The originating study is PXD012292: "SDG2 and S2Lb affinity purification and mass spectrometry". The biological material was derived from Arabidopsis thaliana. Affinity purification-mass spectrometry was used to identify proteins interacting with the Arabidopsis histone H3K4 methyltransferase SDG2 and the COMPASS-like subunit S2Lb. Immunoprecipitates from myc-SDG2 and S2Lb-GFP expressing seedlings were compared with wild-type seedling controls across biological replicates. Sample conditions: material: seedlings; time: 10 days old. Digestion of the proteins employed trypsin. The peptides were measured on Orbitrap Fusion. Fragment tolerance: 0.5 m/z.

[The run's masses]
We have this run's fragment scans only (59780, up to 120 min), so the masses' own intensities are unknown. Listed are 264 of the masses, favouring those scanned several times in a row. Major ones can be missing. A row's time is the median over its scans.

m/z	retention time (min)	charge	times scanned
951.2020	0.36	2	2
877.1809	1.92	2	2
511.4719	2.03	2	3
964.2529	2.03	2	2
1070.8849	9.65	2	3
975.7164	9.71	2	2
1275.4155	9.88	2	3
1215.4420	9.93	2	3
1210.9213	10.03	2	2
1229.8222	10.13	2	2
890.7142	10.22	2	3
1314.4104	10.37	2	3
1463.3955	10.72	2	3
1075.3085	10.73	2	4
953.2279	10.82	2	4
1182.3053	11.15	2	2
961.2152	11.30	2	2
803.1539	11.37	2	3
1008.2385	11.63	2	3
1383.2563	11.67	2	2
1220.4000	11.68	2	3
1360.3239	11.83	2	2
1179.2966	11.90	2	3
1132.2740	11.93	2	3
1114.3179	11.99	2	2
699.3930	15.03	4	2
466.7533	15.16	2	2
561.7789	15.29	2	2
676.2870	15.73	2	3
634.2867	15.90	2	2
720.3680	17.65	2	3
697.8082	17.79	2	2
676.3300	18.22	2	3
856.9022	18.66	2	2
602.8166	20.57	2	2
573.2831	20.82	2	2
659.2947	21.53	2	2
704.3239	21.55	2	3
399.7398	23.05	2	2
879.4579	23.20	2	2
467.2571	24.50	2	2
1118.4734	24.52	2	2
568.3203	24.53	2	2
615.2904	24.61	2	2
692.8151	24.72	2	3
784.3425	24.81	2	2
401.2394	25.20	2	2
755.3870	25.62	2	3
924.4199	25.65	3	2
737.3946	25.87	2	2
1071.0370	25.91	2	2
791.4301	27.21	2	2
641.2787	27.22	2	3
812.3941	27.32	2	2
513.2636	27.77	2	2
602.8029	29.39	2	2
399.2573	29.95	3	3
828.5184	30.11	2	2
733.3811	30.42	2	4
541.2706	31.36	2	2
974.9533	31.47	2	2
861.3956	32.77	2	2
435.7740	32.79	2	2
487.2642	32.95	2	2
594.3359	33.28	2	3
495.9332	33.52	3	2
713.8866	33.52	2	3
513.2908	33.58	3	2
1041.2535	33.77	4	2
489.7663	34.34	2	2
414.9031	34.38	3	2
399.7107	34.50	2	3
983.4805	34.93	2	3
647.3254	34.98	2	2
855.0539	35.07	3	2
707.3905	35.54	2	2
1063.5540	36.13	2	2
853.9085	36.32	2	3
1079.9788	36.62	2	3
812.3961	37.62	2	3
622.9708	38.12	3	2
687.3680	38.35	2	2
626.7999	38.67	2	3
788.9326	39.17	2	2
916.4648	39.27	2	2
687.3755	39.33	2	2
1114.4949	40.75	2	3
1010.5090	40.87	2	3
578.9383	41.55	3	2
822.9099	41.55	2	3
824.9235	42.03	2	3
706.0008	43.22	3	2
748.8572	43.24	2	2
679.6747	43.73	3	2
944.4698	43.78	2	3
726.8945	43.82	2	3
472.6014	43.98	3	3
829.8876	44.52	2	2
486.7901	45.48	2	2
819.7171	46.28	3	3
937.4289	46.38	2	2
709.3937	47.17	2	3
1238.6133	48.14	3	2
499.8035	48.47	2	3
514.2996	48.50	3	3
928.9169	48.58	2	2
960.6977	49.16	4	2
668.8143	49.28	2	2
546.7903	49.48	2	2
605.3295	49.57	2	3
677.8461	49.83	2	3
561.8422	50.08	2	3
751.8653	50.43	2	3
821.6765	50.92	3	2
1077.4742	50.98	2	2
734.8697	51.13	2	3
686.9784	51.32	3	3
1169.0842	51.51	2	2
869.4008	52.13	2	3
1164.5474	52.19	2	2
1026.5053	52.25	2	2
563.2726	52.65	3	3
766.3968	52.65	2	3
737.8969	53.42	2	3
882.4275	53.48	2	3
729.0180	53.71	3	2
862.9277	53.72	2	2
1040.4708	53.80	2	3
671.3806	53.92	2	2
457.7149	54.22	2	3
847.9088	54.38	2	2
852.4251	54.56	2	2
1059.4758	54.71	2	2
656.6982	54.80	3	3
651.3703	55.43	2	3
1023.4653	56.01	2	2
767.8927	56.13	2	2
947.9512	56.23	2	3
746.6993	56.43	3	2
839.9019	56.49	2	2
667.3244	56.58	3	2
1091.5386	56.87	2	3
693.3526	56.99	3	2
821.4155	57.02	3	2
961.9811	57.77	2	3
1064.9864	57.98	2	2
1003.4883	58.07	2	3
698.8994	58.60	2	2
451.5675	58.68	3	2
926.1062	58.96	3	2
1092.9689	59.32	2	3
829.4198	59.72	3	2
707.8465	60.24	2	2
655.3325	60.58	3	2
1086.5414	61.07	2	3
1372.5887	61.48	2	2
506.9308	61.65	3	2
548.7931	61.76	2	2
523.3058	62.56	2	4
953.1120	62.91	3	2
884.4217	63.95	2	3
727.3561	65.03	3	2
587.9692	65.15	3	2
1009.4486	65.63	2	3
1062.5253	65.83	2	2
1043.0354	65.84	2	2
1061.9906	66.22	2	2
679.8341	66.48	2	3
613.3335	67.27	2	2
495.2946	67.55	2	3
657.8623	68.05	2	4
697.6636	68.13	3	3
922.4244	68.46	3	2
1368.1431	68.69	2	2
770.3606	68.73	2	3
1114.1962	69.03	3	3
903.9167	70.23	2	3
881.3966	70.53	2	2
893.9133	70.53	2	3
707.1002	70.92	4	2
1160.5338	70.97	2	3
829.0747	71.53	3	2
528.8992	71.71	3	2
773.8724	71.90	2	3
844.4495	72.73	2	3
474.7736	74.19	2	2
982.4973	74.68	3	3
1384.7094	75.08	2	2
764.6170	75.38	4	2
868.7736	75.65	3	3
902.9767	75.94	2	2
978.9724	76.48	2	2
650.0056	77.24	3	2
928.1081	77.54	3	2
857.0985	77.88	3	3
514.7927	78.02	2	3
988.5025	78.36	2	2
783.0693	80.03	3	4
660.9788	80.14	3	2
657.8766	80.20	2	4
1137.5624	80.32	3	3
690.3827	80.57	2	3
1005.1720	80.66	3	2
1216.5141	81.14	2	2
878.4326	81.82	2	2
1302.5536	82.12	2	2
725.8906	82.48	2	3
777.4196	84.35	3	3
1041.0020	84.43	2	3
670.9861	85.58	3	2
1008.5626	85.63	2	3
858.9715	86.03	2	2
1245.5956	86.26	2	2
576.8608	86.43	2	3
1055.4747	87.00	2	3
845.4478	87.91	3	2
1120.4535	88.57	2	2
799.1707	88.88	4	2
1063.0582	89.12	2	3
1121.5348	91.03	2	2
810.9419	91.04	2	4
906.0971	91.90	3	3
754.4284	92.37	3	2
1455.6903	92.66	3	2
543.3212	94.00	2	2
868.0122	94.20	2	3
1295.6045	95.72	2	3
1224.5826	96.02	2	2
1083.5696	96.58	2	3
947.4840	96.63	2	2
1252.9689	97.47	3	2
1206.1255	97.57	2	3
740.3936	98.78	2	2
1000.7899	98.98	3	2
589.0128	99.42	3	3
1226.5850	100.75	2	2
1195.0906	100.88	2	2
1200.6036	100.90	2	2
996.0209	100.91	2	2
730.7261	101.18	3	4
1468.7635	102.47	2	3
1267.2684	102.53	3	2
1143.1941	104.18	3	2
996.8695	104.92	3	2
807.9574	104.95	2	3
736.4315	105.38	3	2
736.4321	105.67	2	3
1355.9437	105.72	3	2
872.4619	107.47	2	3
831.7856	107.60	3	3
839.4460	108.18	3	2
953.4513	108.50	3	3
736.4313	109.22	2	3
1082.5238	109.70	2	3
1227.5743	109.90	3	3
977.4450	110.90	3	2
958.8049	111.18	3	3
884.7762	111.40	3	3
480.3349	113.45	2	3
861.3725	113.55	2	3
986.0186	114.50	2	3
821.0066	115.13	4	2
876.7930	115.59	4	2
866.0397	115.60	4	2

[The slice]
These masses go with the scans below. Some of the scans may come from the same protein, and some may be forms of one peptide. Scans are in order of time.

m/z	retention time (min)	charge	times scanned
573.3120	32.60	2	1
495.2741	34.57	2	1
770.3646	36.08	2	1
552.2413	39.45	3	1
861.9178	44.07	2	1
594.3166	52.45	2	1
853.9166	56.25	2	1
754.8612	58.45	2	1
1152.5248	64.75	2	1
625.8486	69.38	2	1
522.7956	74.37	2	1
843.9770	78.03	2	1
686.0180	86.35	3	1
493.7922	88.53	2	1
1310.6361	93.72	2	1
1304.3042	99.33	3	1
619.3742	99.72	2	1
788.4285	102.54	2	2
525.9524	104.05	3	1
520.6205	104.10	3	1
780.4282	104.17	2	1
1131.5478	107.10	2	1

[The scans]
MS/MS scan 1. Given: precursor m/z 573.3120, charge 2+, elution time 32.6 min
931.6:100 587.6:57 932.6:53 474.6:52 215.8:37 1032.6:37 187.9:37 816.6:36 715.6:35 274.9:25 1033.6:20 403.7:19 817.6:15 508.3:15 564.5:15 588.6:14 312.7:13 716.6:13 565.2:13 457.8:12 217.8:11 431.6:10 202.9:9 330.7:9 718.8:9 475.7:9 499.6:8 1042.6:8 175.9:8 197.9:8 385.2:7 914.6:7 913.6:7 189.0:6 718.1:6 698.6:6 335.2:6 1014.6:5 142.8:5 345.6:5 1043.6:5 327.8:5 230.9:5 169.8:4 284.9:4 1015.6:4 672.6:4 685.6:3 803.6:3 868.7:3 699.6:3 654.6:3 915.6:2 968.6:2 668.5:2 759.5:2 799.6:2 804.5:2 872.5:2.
Labelled peaks: 931.6 is y_8; 587.6 is y_5; 932.6 is y_8 isotope; 474.6 is y_4; 1032.6 is y_9; 816.6 is y_7; 715.6 is y_6; 1033.6 is y_9 isotope; 403.7 is y_3 or a_4; 817.6 is y_7 isotope; 564.5 is parent-H2O++; 588.6 is y_5 isotope; 716.6 is y_6 isotope; 431.6 is b_4; 475.7 is y_4 isotope; 914.6 is y_8-NH3; 913.6 is y_8-H2O; 698.6 is y_6-NH3; 1014.6 is y_9-H2O; 1015.6 is y_9-H2O isotope; 672.6 is b_6; 699.6 is y_6-NH3 isotope; 654.6 is b_6-H2O; 915.6 is y_8-NH3 isotope; 799.6 is y_7-NH3; 872.5 is b_8
Sequence: LTDTQLAEVR, probability 99%
Protein: ATP synthase subunit delta, chloroplastic (ATPD, Q9SSS9)

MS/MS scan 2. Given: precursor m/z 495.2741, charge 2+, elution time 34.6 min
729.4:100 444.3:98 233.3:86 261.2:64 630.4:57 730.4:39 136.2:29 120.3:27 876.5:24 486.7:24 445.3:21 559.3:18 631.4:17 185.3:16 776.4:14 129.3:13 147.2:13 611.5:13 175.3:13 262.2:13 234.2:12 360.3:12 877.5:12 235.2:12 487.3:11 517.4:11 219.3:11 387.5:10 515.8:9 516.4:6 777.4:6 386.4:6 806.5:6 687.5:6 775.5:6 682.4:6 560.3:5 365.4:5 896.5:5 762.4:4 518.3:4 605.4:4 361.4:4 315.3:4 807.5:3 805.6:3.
Labelled peaks: 729.4 is y_7; 444.3 is y_4; 233.3 is a_2; 261.2 is b_2; 630.4 is y_6; 730.4 is y_7 isotope; 876.5 is y_8; 445.3 is y_4 isotope; 559.3 is y_5; 631.4 is y_6 isotope; 175.3 is y_1; 360.3 is b_3; 877.5 is y_8 isotope; 560.3 is y_5 isotope; 365.4 is y_7++; 361.4 is b_3 isotope
Sequence: IFVADPATR, probability 90%
Protein: Serine/threonine-protein kinase SRK2I (SRK2I, Q39193) (or a close relative)

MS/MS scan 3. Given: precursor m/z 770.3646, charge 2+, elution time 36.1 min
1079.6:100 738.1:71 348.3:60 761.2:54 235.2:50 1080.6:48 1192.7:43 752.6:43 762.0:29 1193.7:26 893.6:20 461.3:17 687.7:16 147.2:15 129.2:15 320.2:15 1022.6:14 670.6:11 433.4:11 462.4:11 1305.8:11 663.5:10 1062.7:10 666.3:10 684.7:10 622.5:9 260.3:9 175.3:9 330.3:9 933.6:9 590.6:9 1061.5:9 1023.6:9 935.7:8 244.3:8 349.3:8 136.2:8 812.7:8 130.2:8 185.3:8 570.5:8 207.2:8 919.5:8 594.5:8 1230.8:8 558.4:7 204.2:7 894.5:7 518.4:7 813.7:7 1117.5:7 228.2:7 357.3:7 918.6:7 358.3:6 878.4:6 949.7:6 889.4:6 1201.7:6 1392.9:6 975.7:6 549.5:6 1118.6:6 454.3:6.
Labelled peaks: 1079.6 is y_10; 348.3 is b_3; 761.2 is parent-H2O++; 235.2 is b_2; 1080.6 is y_10 isotope; 1192.7 is y_11; 1193.7 is y_11 isotope; 893.6 is y_8; 461.3 is b_4; 147.2 is y_1; 129.2 is y_1-H2O; 320.2 is a_3; 1022.6 is y_9; 433.4 is a_4; 462.4 is y_4; 1305.8 is y_12; 663.5 is y_6; 1062.7 is y_10-NH3; 260.3 is y_2; 330.3 is b_3-H2O; 1061.5 is b_10-NH3 or y_10-H2O; 1023.6 is y_9 isotope; 207.2 is a_2; 894.5 is y_8 isotope; 518.4 is b_5; 357.3 is y_3-H2O; 1392.9 is y_13; 549.5 is y_5
Sequence: M[Oxidation]SLIGETENSSDIK, probability 99%
Protein: Uncharacterized protein F12B17_10 (F12B17_10, Q9LXB6)

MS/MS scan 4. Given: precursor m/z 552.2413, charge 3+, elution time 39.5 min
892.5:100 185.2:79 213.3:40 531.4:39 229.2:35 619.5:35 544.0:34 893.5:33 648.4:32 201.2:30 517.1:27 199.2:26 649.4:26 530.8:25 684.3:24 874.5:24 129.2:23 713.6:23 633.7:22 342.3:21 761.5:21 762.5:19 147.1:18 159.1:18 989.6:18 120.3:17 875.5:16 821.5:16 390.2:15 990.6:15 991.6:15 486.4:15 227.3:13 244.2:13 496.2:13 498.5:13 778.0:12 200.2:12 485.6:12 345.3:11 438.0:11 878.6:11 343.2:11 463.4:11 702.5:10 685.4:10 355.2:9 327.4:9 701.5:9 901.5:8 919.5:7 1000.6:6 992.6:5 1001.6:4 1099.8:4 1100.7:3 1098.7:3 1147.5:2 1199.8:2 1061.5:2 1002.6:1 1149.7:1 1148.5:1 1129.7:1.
Labelled peaks: none
Sequence: no confident match

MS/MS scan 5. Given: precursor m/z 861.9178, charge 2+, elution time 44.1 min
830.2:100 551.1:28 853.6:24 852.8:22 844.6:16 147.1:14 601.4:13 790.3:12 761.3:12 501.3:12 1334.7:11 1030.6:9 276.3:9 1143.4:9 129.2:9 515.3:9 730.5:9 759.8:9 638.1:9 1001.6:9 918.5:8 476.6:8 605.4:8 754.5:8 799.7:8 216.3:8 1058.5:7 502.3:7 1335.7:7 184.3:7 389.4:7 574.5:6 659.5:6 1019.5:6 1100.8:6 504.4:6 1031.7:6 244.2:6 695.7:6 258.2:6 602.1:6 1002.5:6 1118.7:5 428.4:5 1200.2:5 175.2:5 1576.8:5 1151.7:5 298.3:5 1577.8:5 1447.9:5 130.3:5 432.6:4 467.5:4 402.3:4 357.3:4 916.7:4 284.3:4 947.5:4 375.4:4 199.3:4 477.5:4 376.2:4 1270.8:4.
Labelled peaks: 852.8 is parent-H2O++; 147.1 is y_1; 601.4 is b_10-H2O++; 501.3 is a_4; 1334.7 is b_11; 1030.6 is y_9-NH3; 276.3 is y_2; 129.2 is y_1-H2O; 515.3 is y_9-H2O++; 1001.6 is b_8-H2O; 918.5 is b_7 or y_8; 605.4 is y_5; 1335.7 is b_11 isotope; 389.4 is y_3; 1019.5 is b_8; 504.4 is y_4; 1031.7 is y_9-NH3 isotope; 258.2 is y_2-H2O; 1118.7 is b_9; 1576.8 is b_13; 1577.8 is b_13 isotope; 1447.9 is b_12; 199.3 is b_1
Sequence: [Acetyl]-RNDTM[Oxidation]ELTVTDIEK, probability 80%
Protein: ATP synthase subunit delta, chloroplastic (ATPD, Q9SSS9), if the peptide is right

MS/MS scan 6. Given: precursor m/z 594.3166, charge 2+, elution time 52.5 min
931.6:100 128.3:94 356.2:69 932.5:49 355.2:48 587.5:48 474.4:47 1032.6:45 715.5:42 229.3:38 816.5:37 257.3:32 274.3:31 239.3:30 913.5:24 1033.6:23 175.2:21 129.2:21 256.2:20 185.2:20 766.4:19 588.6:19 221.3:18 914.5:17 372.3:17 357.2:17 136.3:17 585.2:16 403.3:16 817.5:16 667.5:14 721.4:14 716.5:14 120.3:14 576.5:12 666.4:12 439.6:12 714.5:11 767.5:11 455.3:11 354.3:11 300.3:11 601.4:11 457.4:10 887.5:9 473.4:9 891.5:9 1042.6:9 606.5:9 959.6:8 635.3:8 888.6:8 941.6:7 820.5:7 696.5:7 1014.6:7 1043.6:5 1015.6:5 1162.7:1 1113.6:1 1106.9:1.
Against scan 1, the neutral mass is about 42.01 Da heavier. Shared peaks include that scan's y_4, y_5, y_6, y_7, y_8 and y_9. Moved by the same mass: that scan's b_4 to 473.4, b_6 to 714.5.
Labelled peaks: 931.6 is y_8; 128.3 is a_1; 932.5 is y_8 isotope; 587.5 is y_5; 474.4 is y_4; 1032.6 is y_9; 715.5 is y_6; 229.3 is a_2; 816.5 is y_7; 257.3 is b_2; 274.3 is y_2; 239.3 is b_2-H2O; 913.5 is y_8-H2O; 1033.6 is y_9 isotope; 175.2 is y_1; 256.2 is y_2-H2O; 588.6 is y_5 isotope; 372.3 is b_3; 585.2 is parent-H2O++; 403.3 is y_3; 817.5 is y_7 isotope; 716.5 is y_6 isotope; 714.5 is b_6; 455.3 is b_4-H2O; 354.3 is b_3-H2O; 601.4 is b_5; 457.4 is y_4-NH3 or y_8-H2O++; 473.4 is b_4; 696.5 is b_6-H2O; 1014.6 is y_9-H2O
Sequence: [Acetyl]-LTDTQLAEVR, probability 85%
Protein: ATP synthase subunit delta, chloroplastic (ATPD, Q9SSS9)

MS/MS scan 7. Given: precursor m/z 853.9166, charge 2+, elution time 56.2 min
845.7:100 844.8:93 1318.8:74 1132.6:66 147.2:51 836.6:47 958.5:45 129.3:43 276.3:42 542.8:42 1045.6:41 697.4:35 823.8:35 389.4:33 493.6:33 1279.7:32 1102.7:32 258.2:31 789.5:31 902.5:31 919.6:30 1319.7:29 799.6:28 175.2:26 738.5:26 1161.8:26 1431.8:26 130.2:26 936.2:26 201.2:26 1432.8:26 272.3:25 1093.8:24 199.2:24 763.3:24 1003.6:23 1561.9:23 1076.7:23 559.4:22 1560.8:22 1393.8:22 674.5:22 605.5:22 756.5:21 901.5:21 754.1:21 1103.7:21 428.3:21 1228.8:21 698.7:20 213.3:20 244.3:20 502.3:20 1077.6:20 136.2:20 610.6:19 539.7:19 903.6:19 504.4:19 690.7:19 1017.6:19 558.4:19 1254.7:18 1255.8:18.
Labelled peaks: 844.8 is parent-H2O++; 1318.8 is b_11; 147.2 is y_1; 129.3 is y_1-H2O; 276.3 is y_2; 389.4 is y_3; 1279.7 is y_11; 1102.7 is b_9; 789.5 is b_6; 902.5 is b_7; 1319.7 is b_11 isotope; 1161.8 is y_10-NH3; 1431.8 is b_12; 1432.8 is b_12 isotope; 199.2 is b_1; 1003.6 is b_8; 1561.9 is b_13 isotope; 1560.8 is b_13; 605.5 is y_5; 1103.7 is b_9 isotope; 428.3 is b_3; 502.3 is b_8++; 903.6 is b_7 isotope; 504.4 is y_4
Sequence: [Acetyl]-RNDTMELTVTDIEK, probability 45%
Protein: ATP synthase subunit delta, chloroplastic (ATPD, Q9SSS9), if the peptide is right

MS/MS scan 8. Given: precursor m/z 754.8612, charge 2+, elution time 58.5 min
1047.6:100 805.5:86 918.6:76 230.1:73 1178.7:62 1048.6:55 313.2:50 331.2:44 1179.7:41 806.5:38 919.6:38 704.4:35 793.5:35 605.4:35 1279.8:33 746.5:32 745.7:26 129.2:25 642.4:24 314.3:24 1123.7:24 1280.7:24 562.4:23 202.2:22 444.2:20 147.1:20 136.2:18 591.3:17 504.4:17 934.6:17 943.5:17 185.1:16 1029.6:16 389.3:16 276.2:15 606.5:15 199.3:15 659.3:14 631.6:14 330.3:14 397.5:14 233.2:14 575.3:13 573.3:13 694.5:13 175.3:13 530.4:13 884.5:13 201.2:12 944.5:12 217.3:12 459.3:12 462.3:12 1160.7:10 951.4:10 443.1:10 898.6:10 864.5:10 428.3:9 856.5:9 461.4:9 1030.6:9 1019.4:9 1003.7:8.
Labelled peaks: 1047.6 is y_9; 805.5 is y_7; 918.6 is y_8; 230.1 is b_2; 1178.7 is y_10; 1048.6 is y_9 isotope; 313.2 is b_3-H2O; 331.2 is b_3; 1179.7 is y_10 isotope; 806.5 is y_7 isotope; 919.6 is y_8 isotope; 704.4 is y_6; 605.4 is y_5; 1279.8 is y_11; 129.2 is y_1-H2O; 1280.7 is y_11 isotope; 202.2 is a_2; 444.2 is b_4-H2O; 147.1 is y_1; 591.3 is b_5; 504.4 is y_4; 1029.6 is y_9-H2O; 389.3 is y_3; 276.2 is y_2; 606.5 is y_5 isotope; 573.3 is b_5-H2O; 462.3 is b_4; 1160.7 is y_10-H2O
Sequence: NDTMELTVTDIEK, probability 99%
Protein: ATP synthase subunit delta, chloroplastic (ATPD, Q9SSS9)

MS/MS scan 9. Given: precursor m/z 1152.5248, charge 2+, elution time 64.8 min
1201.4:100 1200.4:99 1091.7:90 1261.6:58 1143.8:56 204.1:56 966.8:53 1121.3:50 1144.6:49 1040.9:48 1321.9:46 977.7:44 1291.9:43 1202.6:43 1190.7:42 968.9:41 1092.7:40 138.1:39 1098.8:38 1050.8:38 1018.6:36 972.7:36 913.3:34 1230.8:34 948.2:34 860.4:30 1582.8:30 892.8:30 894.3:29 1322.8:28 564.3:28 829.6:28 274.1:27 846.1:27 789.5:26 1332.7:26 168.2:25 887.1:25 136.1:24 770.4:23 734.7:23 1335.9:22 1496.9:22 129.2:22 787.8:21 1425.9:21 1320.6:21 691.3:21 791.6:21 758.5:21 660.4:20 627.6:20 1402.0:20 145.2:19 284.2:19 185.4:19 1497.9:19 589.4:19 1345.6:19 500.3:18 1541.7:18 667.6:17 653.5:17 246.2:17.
Labelled peaks: 1091.7 is y_11; 1261.6 is y_13; 1143.8 is parent-H2O++; 966.8 is y_19++; 1190.7 is y_12; 1092.7 is y_11 isotope; 972.7 is b_9; 1582.8 is y_16; 564.3 is y_6; 829.6 is y_9; 274.1 is b_3; 1332.7 is y_14; 136.1 is Imm-Y; 129.2 is y_1-H2O; 791.6 is b_8-H2O; 246.2 is y_2 or a_3
Sequence: SDAVDSFSYAAVFDGHAGSSSVK, probability 90%
Protein: Protein phosphatase 2C 57 (PPH1, P49599)

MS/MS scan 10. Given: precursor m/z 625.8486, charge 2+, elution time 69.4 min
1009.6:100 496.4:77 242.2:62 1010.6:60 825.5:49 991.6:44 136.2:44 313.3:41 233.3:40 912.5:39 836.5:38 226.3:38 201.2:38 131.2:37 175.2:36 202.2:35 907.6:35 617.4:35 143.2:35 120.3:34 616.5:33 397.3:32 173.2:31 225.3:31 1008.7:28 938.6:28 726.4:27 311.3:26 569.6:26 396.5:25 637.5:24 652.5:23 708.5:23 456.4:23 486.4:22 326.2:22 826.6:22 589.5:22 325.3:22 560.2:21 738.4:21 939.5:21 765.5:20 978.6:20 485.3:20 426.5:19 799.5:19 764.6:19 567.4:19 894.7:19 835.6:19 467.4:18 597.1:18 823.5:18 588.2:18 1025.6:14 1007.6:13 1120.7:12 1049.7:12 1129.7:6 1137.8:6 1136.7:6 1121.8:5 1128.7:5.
Labelled peaks: 1009.6 is y_8; 242.2 is b_2; 1010.6 is y_8 isotope; 825.5 is y_6; 136.2 is Imm-Y; 313.3 is b_3; 175.2 is y_1; 225.3 is b_2-NH3; 938.6 is y_7; 569.6 is y_9++; 637.5 is y_4; 456.4 is y_3-H2O; 826.6 is y_6 isotope; 738.4 is y_5; 939.5 is y_7 isotope; 485.3 is a_5; 426.5 is b_4; 1120.7 is y_9-NH3; 1137.8 is y_9; 1121.8 is y_9-NH3 isotope
Sequence: LQALSTYLWR, probability 99%
Protein: At3g27180 (At3g27180, B3DNP3)

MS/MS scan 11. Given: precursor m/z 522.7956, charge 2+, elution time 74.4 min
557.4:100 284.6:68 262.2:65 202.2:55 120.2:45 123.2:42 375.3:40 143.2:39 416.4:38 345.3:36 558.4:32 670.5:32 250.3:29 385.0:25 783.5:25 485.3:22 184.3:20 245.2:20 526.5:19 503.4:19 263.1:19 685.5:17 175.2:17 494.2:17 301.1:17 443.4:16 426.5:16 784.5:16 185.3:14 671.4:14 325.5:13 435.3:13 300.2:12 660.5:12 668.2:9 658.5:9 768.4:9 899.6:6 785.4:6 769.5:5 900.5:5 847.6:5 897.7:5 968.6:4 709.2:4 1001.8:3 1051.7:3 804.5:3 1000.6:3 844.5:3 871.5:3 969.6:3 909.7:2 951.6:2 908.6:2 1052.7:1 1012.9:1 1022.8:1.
Labelled peaks: 557.4 is y_5; 262.2 is b_2; 375.3 is b_3; 345.3 is y_3; 558.4 is y_5 isotope; 670.5 is y_6; 783.5 is y_7; 245.2 is b_2-NH3; 175.2 is y_1; 443.4 is y_4-NH3; 784.5 is y_7 isotope; 671.4 is y_6 isotope; 897.7 is y_8
Sequence: FNLLPDLGR, probability 99%
Protein: Histone-lysine N-methyltransferase SUVR5 (SUVR5, O64827)

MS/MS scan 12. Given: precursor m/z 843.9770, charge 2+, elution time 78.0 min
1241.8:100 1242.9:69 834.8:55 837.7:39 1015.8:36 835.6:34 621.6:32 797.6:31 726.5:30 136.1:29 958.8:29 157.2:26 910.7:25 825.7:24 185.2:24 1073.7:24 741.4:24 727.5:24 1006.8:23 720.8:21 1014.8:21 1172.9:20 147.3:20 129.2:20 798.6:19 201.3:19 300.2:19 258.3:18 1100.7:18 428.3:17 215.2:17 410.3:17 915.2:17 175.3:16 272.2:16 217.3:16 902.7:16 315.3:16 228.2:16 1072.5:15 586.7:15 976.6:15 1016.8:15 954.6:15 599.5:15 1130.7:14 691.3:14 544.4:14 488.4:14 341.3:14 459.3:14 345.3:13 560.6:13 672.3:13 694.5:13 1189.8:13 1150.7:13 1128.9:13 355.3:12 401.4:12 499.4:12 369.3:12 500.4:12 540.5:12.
Labelled peaks: 1241.8 is y_11; 1242.9 is y_11 isotope; 834.8 is parent-H2O++; 621.6 is y_11++; 797.6 is y_7; 726.5 is y_6; 136.1 is Imm-Y; 157.2 is y_1-H2O; 910.7 is y_8; 1073.7 is y_9; 798.6 is y_7 isotope; 428.3 is b_5-H2O; 175.3 is y_1; 345.3 is b_4; 401.4 is y_3; 500.4 is y_4
Sequence: STVGTPAYIAPEVLLR, probability 99%
Protein: Serine/threonine-protein kinase SRK2I (SRK2I, Q39193)

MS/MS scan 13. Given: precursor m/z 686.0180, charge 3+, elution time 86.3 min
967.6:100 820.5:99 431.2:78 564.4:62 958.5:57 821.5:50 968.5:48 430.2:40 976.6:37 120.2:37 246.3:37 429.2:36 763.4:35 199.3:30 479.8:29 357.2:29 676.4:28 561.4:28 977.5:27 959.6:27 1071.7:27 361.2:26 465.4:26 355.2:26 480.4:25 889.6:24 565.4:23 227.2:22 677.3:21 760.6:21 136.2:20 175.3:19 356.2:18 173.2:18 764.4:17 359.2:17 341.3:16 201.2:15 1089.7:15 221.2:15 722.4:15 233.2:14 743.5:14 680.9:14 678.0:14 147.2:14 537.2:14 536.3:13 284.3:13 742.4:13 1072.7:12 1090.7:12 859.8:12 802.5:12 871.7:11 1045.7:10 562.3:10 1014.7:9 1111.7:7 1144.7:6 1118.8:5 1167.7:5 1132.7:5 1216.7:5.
Labelled peaks: 967.6 is y_9; 820.5 is y_8; 564.4 is b_5; 958.5 is b_9-H2O; 821.5 is y_8 isotope; 968.5 is y_9 isotope; 976.6 is b_9; 120.2 is Imm-F; 246.3 is y_2; 763.4 is y_7; 676.4 is y_6; 561.4 is y_5; 977.5 is b_9 isotope; 959.6 is b_9-H2O isotope; 1071.7 is b_10-H2O; 361.2 is y_3; 465.4 is b_4; 889.6 is b_8; 565.4 is b_5 isotope; 760.6 is b_7; 175.3 is y_1; 764.4 is y_7 isotope; 201.2 is a_2; 1089.7 is b_10; 233.2 is b_4++; 536.3 is b_10-H2O++ or a_5; 1072.7 is b_10-H2O isotope; 1090.7 is b_10 isotope; 802.5 is y_8-H2O; 562.3 is y_5 isotope; 1167.7 is y_11
Sequence: DLHVVPVESIFGSDSLDAR, probability 99%
Protein: Cytoplasmic tRNA 2-thiolation protein 2 (CTU2, O65628)

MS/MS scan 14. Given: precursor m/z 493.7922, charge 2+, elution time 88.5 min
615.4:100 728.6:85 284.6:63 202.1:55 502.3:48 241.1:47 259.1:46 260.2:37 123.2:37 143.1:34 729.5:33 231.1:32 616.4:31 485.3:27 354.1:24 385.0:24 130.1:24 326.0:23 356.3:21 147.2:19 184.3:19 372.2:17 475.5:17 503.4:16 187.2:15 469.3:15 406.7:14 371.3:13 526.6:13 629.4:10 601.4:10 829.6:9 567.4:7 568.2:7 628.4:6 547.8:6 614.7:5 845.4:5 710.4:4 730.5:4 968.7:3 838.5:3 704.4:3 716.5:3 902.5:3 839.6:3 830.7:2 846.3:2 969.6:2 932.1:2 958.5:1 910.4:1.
Labelled peaks: 615.4 is y_5; 728.6 is y_6; 502.3 is y_4; 241.1 is b_2-H2O; 259.1 is b_2; 729.5 is y_6 isotope; 231.1 is a_2; 616.4 is y_5 isotope; 354.1 is b_3-H2O; 130.1 is y_1-NH3; 356.3 is y_3-NH3; 147.2 is y_1; 372.2 is b_3; 503.4 is y_4 isotope
Sequence: [Acetyl]-ESLLELLK, probability 99%
Protein: Uncharacterized protein (Q0WLR6)

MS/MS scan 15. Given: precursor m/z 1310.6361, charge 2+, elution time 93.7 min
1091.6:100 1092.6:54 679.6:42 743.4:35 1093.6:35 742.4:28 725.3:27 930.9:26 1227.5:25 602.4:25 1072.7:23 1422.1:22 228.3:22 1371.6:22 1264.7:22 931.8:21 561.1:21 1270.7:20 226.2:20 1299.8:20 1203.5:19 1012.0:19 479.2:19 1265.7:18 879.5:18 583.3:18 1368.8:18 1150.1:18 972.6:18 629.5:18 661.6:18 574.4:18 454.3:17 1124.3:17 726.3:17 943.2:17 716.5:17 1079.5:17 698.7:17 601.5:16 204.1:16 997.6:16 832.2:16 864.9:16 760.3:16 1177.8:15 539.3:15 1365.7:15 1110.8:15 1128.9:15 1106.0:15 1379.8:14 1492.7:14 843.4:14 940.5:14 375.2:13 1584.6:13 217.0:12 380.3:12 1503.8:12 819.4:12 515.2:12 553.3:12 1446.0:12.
Labelled peaks: 1091.6 is y_9; 1092.6 is y_9 isotope; 743.4 is b_7-NH3; 742.4 is b_7-H2O; 930.9 is y_16++; 602.4 is b_5; 228.3 is b_2; 879.5 is y_7-H2O; 574.4 is a_5; 997.6 is b_10-H2O; 760.3 is b_7; 1110.8 is b_11-H2O; 1379.8 is y_11; 1492.7 is y_12; 375.2 is b_3 or y_3
Sequence: NIFNLSAPGTIIC[Carbamidomethyl]QPPEDDYDLK, probability 90%
Protein: Bifunctional aspartokinase/homoserine dehydrogenase 2, chloroplastic (AKHSDH2, O81852)

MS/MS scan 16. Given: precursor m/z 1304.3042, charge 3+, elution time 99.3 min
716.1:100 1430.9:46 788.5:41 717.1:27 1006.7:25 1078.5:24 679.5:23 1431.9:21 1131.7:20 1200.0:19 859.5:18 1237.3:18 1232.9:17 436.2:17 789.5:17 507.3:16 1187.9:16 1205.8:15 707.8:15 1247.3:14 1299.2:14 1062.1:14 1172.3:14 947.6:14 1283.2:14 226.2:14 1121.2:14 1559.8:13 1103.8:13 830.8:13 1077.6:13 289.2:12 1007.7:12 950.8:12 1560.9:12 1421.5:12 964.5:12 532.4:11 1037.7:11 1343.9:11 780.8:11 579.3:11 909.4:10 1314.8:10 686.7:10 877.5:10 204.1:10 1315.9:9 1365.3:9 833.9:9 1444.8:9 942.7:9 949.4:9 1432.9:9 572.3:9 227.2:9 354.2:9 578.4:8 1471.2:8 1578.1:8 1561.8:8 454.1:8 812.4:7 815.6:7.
Labelled peaks: 716.1 is y_14++; 1430.9 is y_14; 788.5 is y_8; 1006.7 is y_10; 1431.9 is y_14 isotope; 859.5 is y_9; 436.2 is y_4; 789.5 is y_8 isotope; 507.3 is y_5; 1205.8 is y_12; 1283.2 is y_26++; 1559.8 is y_15; 1077.6 is y_11; 289.2 is y_3; 1007.7 is y_10 isotope; 1560.9 is y_15 isotope; 1037.7 is y_21++; 578.4 is y_6; 454.1 is b_4-H2O; 815.6 is b_7
Sequence: VDKETLEM[Oxidation]LASLGMSDTSGISAVEPQQAM[Oxidation]APIAAFGGR, probability 65% / VDKETLEMLASLGM[Oxidation]SDTSGISAVEPQQAM[Oxidation]APIAAFGGR, probability 25%
Protein: Small ribosomal subunit protein eS17y (RPS17B, Q9SJ36)

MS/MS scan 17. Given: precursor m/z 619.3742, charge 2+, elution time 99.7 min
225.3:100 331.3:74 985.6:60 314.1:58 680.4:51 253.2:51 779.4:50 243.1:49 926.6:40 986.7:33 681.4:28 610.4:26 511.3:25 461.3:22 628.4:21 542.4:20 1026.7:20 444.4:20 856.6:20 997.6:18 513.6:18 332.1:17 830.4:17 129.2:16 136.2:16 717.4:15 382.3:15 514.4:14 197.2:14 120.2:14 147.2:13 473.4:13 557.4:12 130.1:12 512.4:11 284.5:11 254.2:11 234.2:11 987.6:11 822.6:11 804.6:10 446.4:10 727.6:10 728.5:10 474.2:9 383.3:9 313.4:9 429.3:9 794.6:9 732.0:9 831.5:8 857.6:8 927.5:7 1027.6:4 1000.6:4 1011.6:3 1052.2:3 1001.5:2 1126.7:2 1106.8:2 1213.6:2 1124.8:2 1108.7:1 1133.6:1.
Labelled peaks: 225.3 is a_2; 331.3 is y_3; 985.6 is y_9; 253.2 is b_2; 986.7 is y_9 isotope; 681.4 is b_6; 511.3 is b_4; 628.4 is y_6; 444.4 is y_4; 856.6 is y_8; 129.2 is y_1-H2O; 382.3 is b_3; 147.2 is y_1; 557.4 is y_5; 512.4 is b_4 isotope; 234.2 is y_2; 727.6 is y_7; 794.6 is b_7; 857.6 is y_8 isotope
Sequence: [Delta:H(2)C(2)]-ILEEVAIIPSK, probability 85%
Protein: Small ribosomal subunit protein eS17y (RPS17B, Q9SJ36) (or a close relative)

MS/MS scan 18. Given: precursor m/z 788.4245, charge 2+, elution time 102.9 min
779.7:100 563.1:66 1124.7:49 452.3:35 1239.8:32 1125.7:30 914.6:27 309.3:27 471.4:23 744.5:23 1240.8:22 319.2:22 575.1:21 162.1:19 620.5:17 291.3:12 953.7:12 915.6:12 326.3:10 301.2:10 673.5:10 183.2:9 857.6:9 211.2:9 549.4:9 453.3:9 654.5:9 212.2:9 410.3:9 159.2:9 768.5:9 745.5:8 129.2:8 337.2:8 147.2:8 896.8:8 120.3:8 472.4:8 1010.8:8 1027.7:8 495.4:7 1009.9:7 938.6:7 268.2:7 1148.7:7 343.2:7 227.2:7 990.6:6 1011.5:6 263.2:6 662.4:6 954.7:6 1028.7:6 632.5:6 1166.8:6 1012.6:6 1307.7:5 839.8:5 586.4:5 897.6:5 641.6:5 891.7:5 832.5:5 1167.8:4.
Labelled peaks: 779.7 is parent-H2O++; 563.1 is y_11++; 1124.7 is y_11; 452.3 is b_3; 1239.8 is y_12; 1125.7 is y_11 isotope; 914.6 is y_9; 309.3 is a_2; 471.4 is y_4; 744.5 is y_7; 1240.8 is y_12 isotope; 319.2 is b_2-H2O; 162.1 is a_1; 620.5 is y_12++; 915.6 is y_9 isotope; 673.5 is y_6; 857.6 is y_8; 549.4 is b_4; 453.3 is b_3 isotope; 745.5 is y_7 isotope; 129.2 is y_1-H2O; 337.2 is b_2; 147.2 is y_1; 120.3 is Imm-F; 472.4 is y_4 isotope; 1010.8 is y_10-NH3; 1027.7 is y_10; 990.6 is b_9; 662.4 is b_5; 1028.7 is y_10 isotope; 586.4 is y_5; 832.5 is b_7
Sequence: [Acetyl]-FFDPLGLASDPVKK, probability 80%
Protein: Chlorophyll a-b binding protein CP29.2, chloroplastic (LHCB4.2, Q9XF88), if the peptide is right

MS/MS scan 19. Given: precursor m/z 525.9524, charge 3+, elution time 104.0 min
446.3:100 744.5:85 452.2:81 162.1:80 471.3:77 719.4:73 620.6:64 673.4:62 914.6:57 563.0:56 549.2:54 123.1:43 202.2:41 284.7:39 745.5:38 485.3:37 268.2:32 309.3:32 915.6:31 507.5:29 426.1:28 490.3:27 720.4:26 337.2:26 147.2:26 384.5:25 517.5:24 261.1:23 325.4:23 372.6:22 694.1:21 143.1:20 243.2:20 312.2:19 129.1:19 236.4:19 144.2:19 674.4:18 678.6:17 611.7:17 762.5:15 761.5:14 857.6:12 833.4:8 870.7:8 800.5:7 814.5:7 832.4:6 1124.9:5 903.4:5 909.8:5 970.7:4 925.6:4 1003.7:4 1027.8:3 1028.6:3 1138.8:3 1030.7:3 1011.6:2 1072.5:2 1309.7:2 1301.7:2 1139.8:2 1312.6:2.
Labelled peaks: 744.5 is y_7; 452.2 is b_3; 162.1 is a_1; 471.3 is y_4; 719.4 is b_6; 620.6 is y_12++; 673.4 is y_6; 914.6 is y_9; 563.0 is y_11++; 549.2 is b_4; 745.5 is y_7 isotope; 309.3 is a_2; 915.6 is y_9 isotope; 720.4 is b_6 isotope; 337.2 is b_2; 147.2 is y_1; 372.6 is y_7++; 694.1 is y_13++; 129.1 is y_1-H2O; 236.4 is y_4++; 674.4 is y_6 isotope; 857.6 is y_8; 814.5 is b_7-H2O; 832.4 is b_7; 1124.9 is y_11; 903.4 is b_8; 1027.8 is y_10; 1301.7 is b_12
Sequence: [Acetyl]-FFDPLGLASDPVKK, probability 90%
Protein: Chlorophyll a-b binding protein CP29.2, chloroplastic (LHCB4.2, Q9XF88)

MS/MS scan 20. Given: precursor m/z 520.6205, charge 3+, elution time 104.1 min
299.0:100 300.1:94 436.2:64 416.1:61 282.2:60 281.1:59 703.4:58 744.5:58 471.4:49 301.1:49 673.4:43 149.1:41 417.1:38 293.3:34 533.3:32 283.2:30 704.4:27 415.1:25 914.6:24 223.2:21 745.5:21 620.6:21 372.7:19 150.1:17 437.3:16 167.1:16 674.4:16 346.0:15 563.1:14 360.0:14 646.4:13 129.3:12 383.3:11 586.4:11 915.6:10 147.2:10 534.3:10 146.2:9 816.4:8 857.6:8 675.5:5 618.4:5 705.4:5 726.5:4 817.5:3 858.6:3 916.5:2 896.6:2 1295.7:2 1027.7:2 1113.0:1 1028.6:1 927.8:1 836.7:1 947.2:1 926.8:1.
Compared with scan 19, the neutral mass is about 16.00 Da lighter. The peaks in common include that scan's y_6, y_7, y_7++, y_8, y_9, y_10, y_11++ and y_12++. Moved by the same mass: that scan's b_3 to 436.2, b_4 to 533.3, b_6 to 703.4, b_7 to 816.4.
Labelled peaks: 436.2 is b_3; 703.4 is b_6; 744.5 is y_7; 471.4 is y_4; 673.4 is y_6; 293.3 is a_2; 533.3 is b_4; 704.4 is b_6 isotope; 914.6 is y_9; 745.5 is y_7 isotope; 620.6 is y_12++; 372.7 is y_7++; 437.3 is b_3 isotope; 674.4 is y_6 isotope; 563.1 is y_11++; 646.4 is b_5; 586.4 is y_5; 915.6 is y_9 isotope; 147.2 is y_1; 534.3 is b_4 isotope; 146.2 is a_1; 816.4 is b_7; 857.6 is y_8; 618.4 is a_5; 726.5 is y_7-H2O; 817.5 is b_7 isotope; 858.6 is y_8 isotope; 1027.7 is y_10
Sequence: [Delta:H(2)C(2)]-FFDPLGLASDPVKK, probability 90%
Protein: Chlorophyll a-b binding protein CP29.2, chloroplastic (LHCB4.2, Q9XF88)

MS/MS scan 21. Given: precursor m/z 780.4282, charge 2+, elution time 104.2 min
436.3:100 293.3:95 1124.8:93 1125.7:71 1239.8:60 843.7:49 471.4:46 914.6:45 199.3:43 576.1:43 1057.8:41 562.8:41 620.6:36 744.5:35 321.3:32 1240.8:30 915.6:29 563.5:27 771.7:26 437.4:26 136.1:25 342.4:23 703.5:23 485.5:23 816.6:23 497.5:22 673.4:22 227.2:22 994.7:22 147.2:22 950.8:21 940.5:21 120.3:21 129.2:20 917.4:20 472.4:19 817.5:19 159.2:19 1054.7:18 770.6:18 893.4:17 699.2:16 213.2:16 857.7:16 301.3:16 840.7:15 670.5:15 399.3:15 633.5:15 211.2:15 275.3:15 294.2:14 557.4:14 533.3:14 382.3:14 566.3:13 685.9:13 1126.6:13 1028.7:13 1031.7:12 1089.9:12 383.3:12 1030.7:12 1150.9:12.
Same neutral mass as scan 20, in a different charge state and at about the same time. The peaks in common include that scan's y_1, y_4, y_6, y_7, y_8, y_9, y_11++ and y_12++.
Labelled peaks: 436.3 is b_3; 293.3 is a_2; 1124.8 is y_11; 1125.7 is y_11 isotope; 1239.8 is y_12; 471.4 is y_4; 914.6 is y_9; 562.8 is y_11++; 620.6 is y_12++; 744.5 is y_7; 321.3 is b_2; 1240.8 is y_12 isotope; 915.6 is y_9 isotope; 771.7 is parent-H2O++; 437.4 is b_3 isotope; 703.5 is b_6; 816.6 is b_7; 673.4 is y_6; 147.2 is y_1; 120.3 is Imm-F; 129.2 is y_1-H2O; 472.4 is y_4 isotope; 857.7 is y_8; 275.3 is y_2; 533.3 is b_4
Sequence: [Delta:H(2)C(2)]-FFDPLGLASDPVKK, probability 80%
Protein: Chlorophyll a-b binding protein CP29.2, chloroplastic (LHCB4.2, Q9XF88), if the peptide is right

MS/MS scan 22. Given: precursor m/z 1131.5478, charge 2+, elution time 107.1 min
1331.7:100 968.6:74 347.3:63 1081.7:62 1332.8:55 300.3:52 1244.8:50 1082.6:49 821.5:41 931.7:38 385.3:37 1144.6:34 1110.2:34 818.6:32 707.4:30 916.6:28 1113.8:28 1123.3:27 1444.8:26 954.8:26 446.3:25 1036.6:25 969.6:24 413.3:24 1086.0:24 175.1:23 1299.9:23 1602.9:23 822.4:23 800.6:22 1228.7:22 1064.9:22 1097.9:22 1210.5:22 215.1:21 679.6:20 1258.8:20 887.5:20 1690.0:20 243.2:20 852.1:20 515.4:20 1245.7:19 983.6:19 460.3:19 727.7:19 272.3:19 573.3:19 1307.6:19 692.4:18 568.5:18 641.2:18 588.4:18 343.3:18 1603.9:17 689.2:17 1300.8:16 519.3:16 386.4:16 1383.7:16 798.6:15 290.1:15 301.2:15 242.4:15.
Labelled peaks: 1331.7 is y_11; 968.6 is y_8; 347.3 is y_3; 1081.7 is y_9; 1332.8 is y_11 isotope; 300.3 is b_3; 1244.8 is y_10; 1082.6 is y_9 isotope; 821.5 is y_7; 931.7 is b_9; 385.3 is a_4; 818.6 is b_8; 707.4 is y_6; 916.6 is y_16-H2O++; 1444.8 is y_12; 446.3 is y_4; 969.6 is y_8 isotope; 413.3 is b_4; 175.1 is y_1; 1602.9 is y_14; 822.4 is y_7 isotope; 215.1 is a_2; 1690.0 is y_15; 243.2 is b_2; 1245.7 is y_10 isotope; 272.3 is a_3 or y_2-H2O; 573.3 is b_5; 1603.9 is y_14 isotope; 290.1 is y_2
Sequence: IEGIC[Carbamidomethyl]SGTLSYLFNNFVGDR, probability 99%
Protein: Bifunctional aspartokinase/homoserine dehydrogenase 2, chloroplastic (AKHSDH2, O81852)

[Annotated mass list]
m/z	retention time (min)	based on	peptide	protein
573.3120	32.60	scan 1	LTDTQLAEVR	ATPD
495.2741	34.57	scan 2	IFVADPATR	SRK2I (or a close relative)
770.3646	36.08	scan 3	M[Oxidation]SLIGETENSSDIK	Uncharacterized protein F12B17_10 (Q9LXB6)
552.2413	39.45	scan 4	unknown	-
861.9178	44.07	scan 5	[Acetyl]-RNDTM[Oxidation]ELTVTDIEK (uncertain)	ATPD, if the peptide is right
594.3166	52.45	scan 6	[Acetyl]-LTDTQLAEVR	ATPD
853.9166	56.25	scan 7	[Acetyl]-RNDTMELTVTDIEK (only a guess)	ATPD, if the peptide is right
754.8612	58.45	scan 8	NDTMELTVTDIEK	ATPD
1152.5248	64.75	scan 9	SDAVDSFSYAAVFDGHAGSSSVK	PPH1
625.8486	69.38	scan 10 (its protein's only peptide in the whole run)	LQALSTYLWR	At3g27180 (B3DNP3) (rests on one peptide)
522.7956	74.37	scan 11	FNLLPDLGR	SUVR5
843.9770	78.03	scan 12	STVGTPAYIAPEVLLR	SRK2I
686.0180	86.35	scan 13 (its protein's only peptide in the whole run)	DLHVVPVESIFGSDSLDAR	CTU2 (rests on one peptide)
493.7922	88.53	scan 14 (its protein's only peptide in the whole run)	[Acetyl]-ESLLELLK	Uncharacterized protein (Q0WLR6) (rests on one peptide)
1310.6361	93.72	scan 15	NIFNLSAPGTIIC[Carbamidomethyl]QPPEDDYDLK	AKHSDH2
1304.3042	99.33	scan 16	VDKETLEM[Oxidation]LASLGMSDTSGISAVEPQQAM[Oxidation]APIAAFGGR (site uncertain)	RPS17B
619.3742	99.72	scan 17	[Delta:H(2)C(2)]-ILEEVAIIPSK	RPS17B (or a close relative)
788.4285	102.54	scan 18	[Acetyl]-FFDPLGLASDPVKK (uncertain)	LHCB4.2, if the peptide is right
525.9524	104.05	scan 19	[Acetyl]-FFDPLGLASDPVKK	LHCB4.2
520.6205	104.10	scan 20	[Delta:H(2)C(2)]-FFDPLGLASDPVKK	LHCB4.2
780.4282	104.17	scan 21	[Delta:H(2)C(2)]-FFDPLGLASDPVKK (uncertain)	LHCB4.2, if the peptide is right
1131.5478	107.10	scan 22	IEGIC[Carbamidomethyl]SGTLSYLFNNFVGDR	AKHSDH2

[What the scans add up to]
- Scans 1, 6 and 8: 2 peptides of ATP synthase subunit delta, chloroplastic (ATPD, Q9SSS9). These scans cover residues 66-78 and 149-158 of its 234 residues. Scans 5 and 7 may belong here too.
- Scans 2 and 12: 2 peptides of Serine/threonine-protein kinase SRK2I (SRK2I, Q39193). These scans cover residues 176-191 and 258-266 of its 361 residues. 1 of the peptides could also come from a close relative.
- Scans 15 and 22: 2 peptides of Bifunctional aspartokinase/homoserine dehydrogenase 2, chloroplastic (AKHSDH2, O81852). These scans cover residues 371-393 and 726-745 of its 916 residues.
- Scans 16 and 17: 2 peptides of Small ribosomal subunit protein eS17y (RPS17B, Q9SJ36). These scans cover residues 34-44 and 98-135 of its 140 residues. 1 of the peptides could also come from a close relative.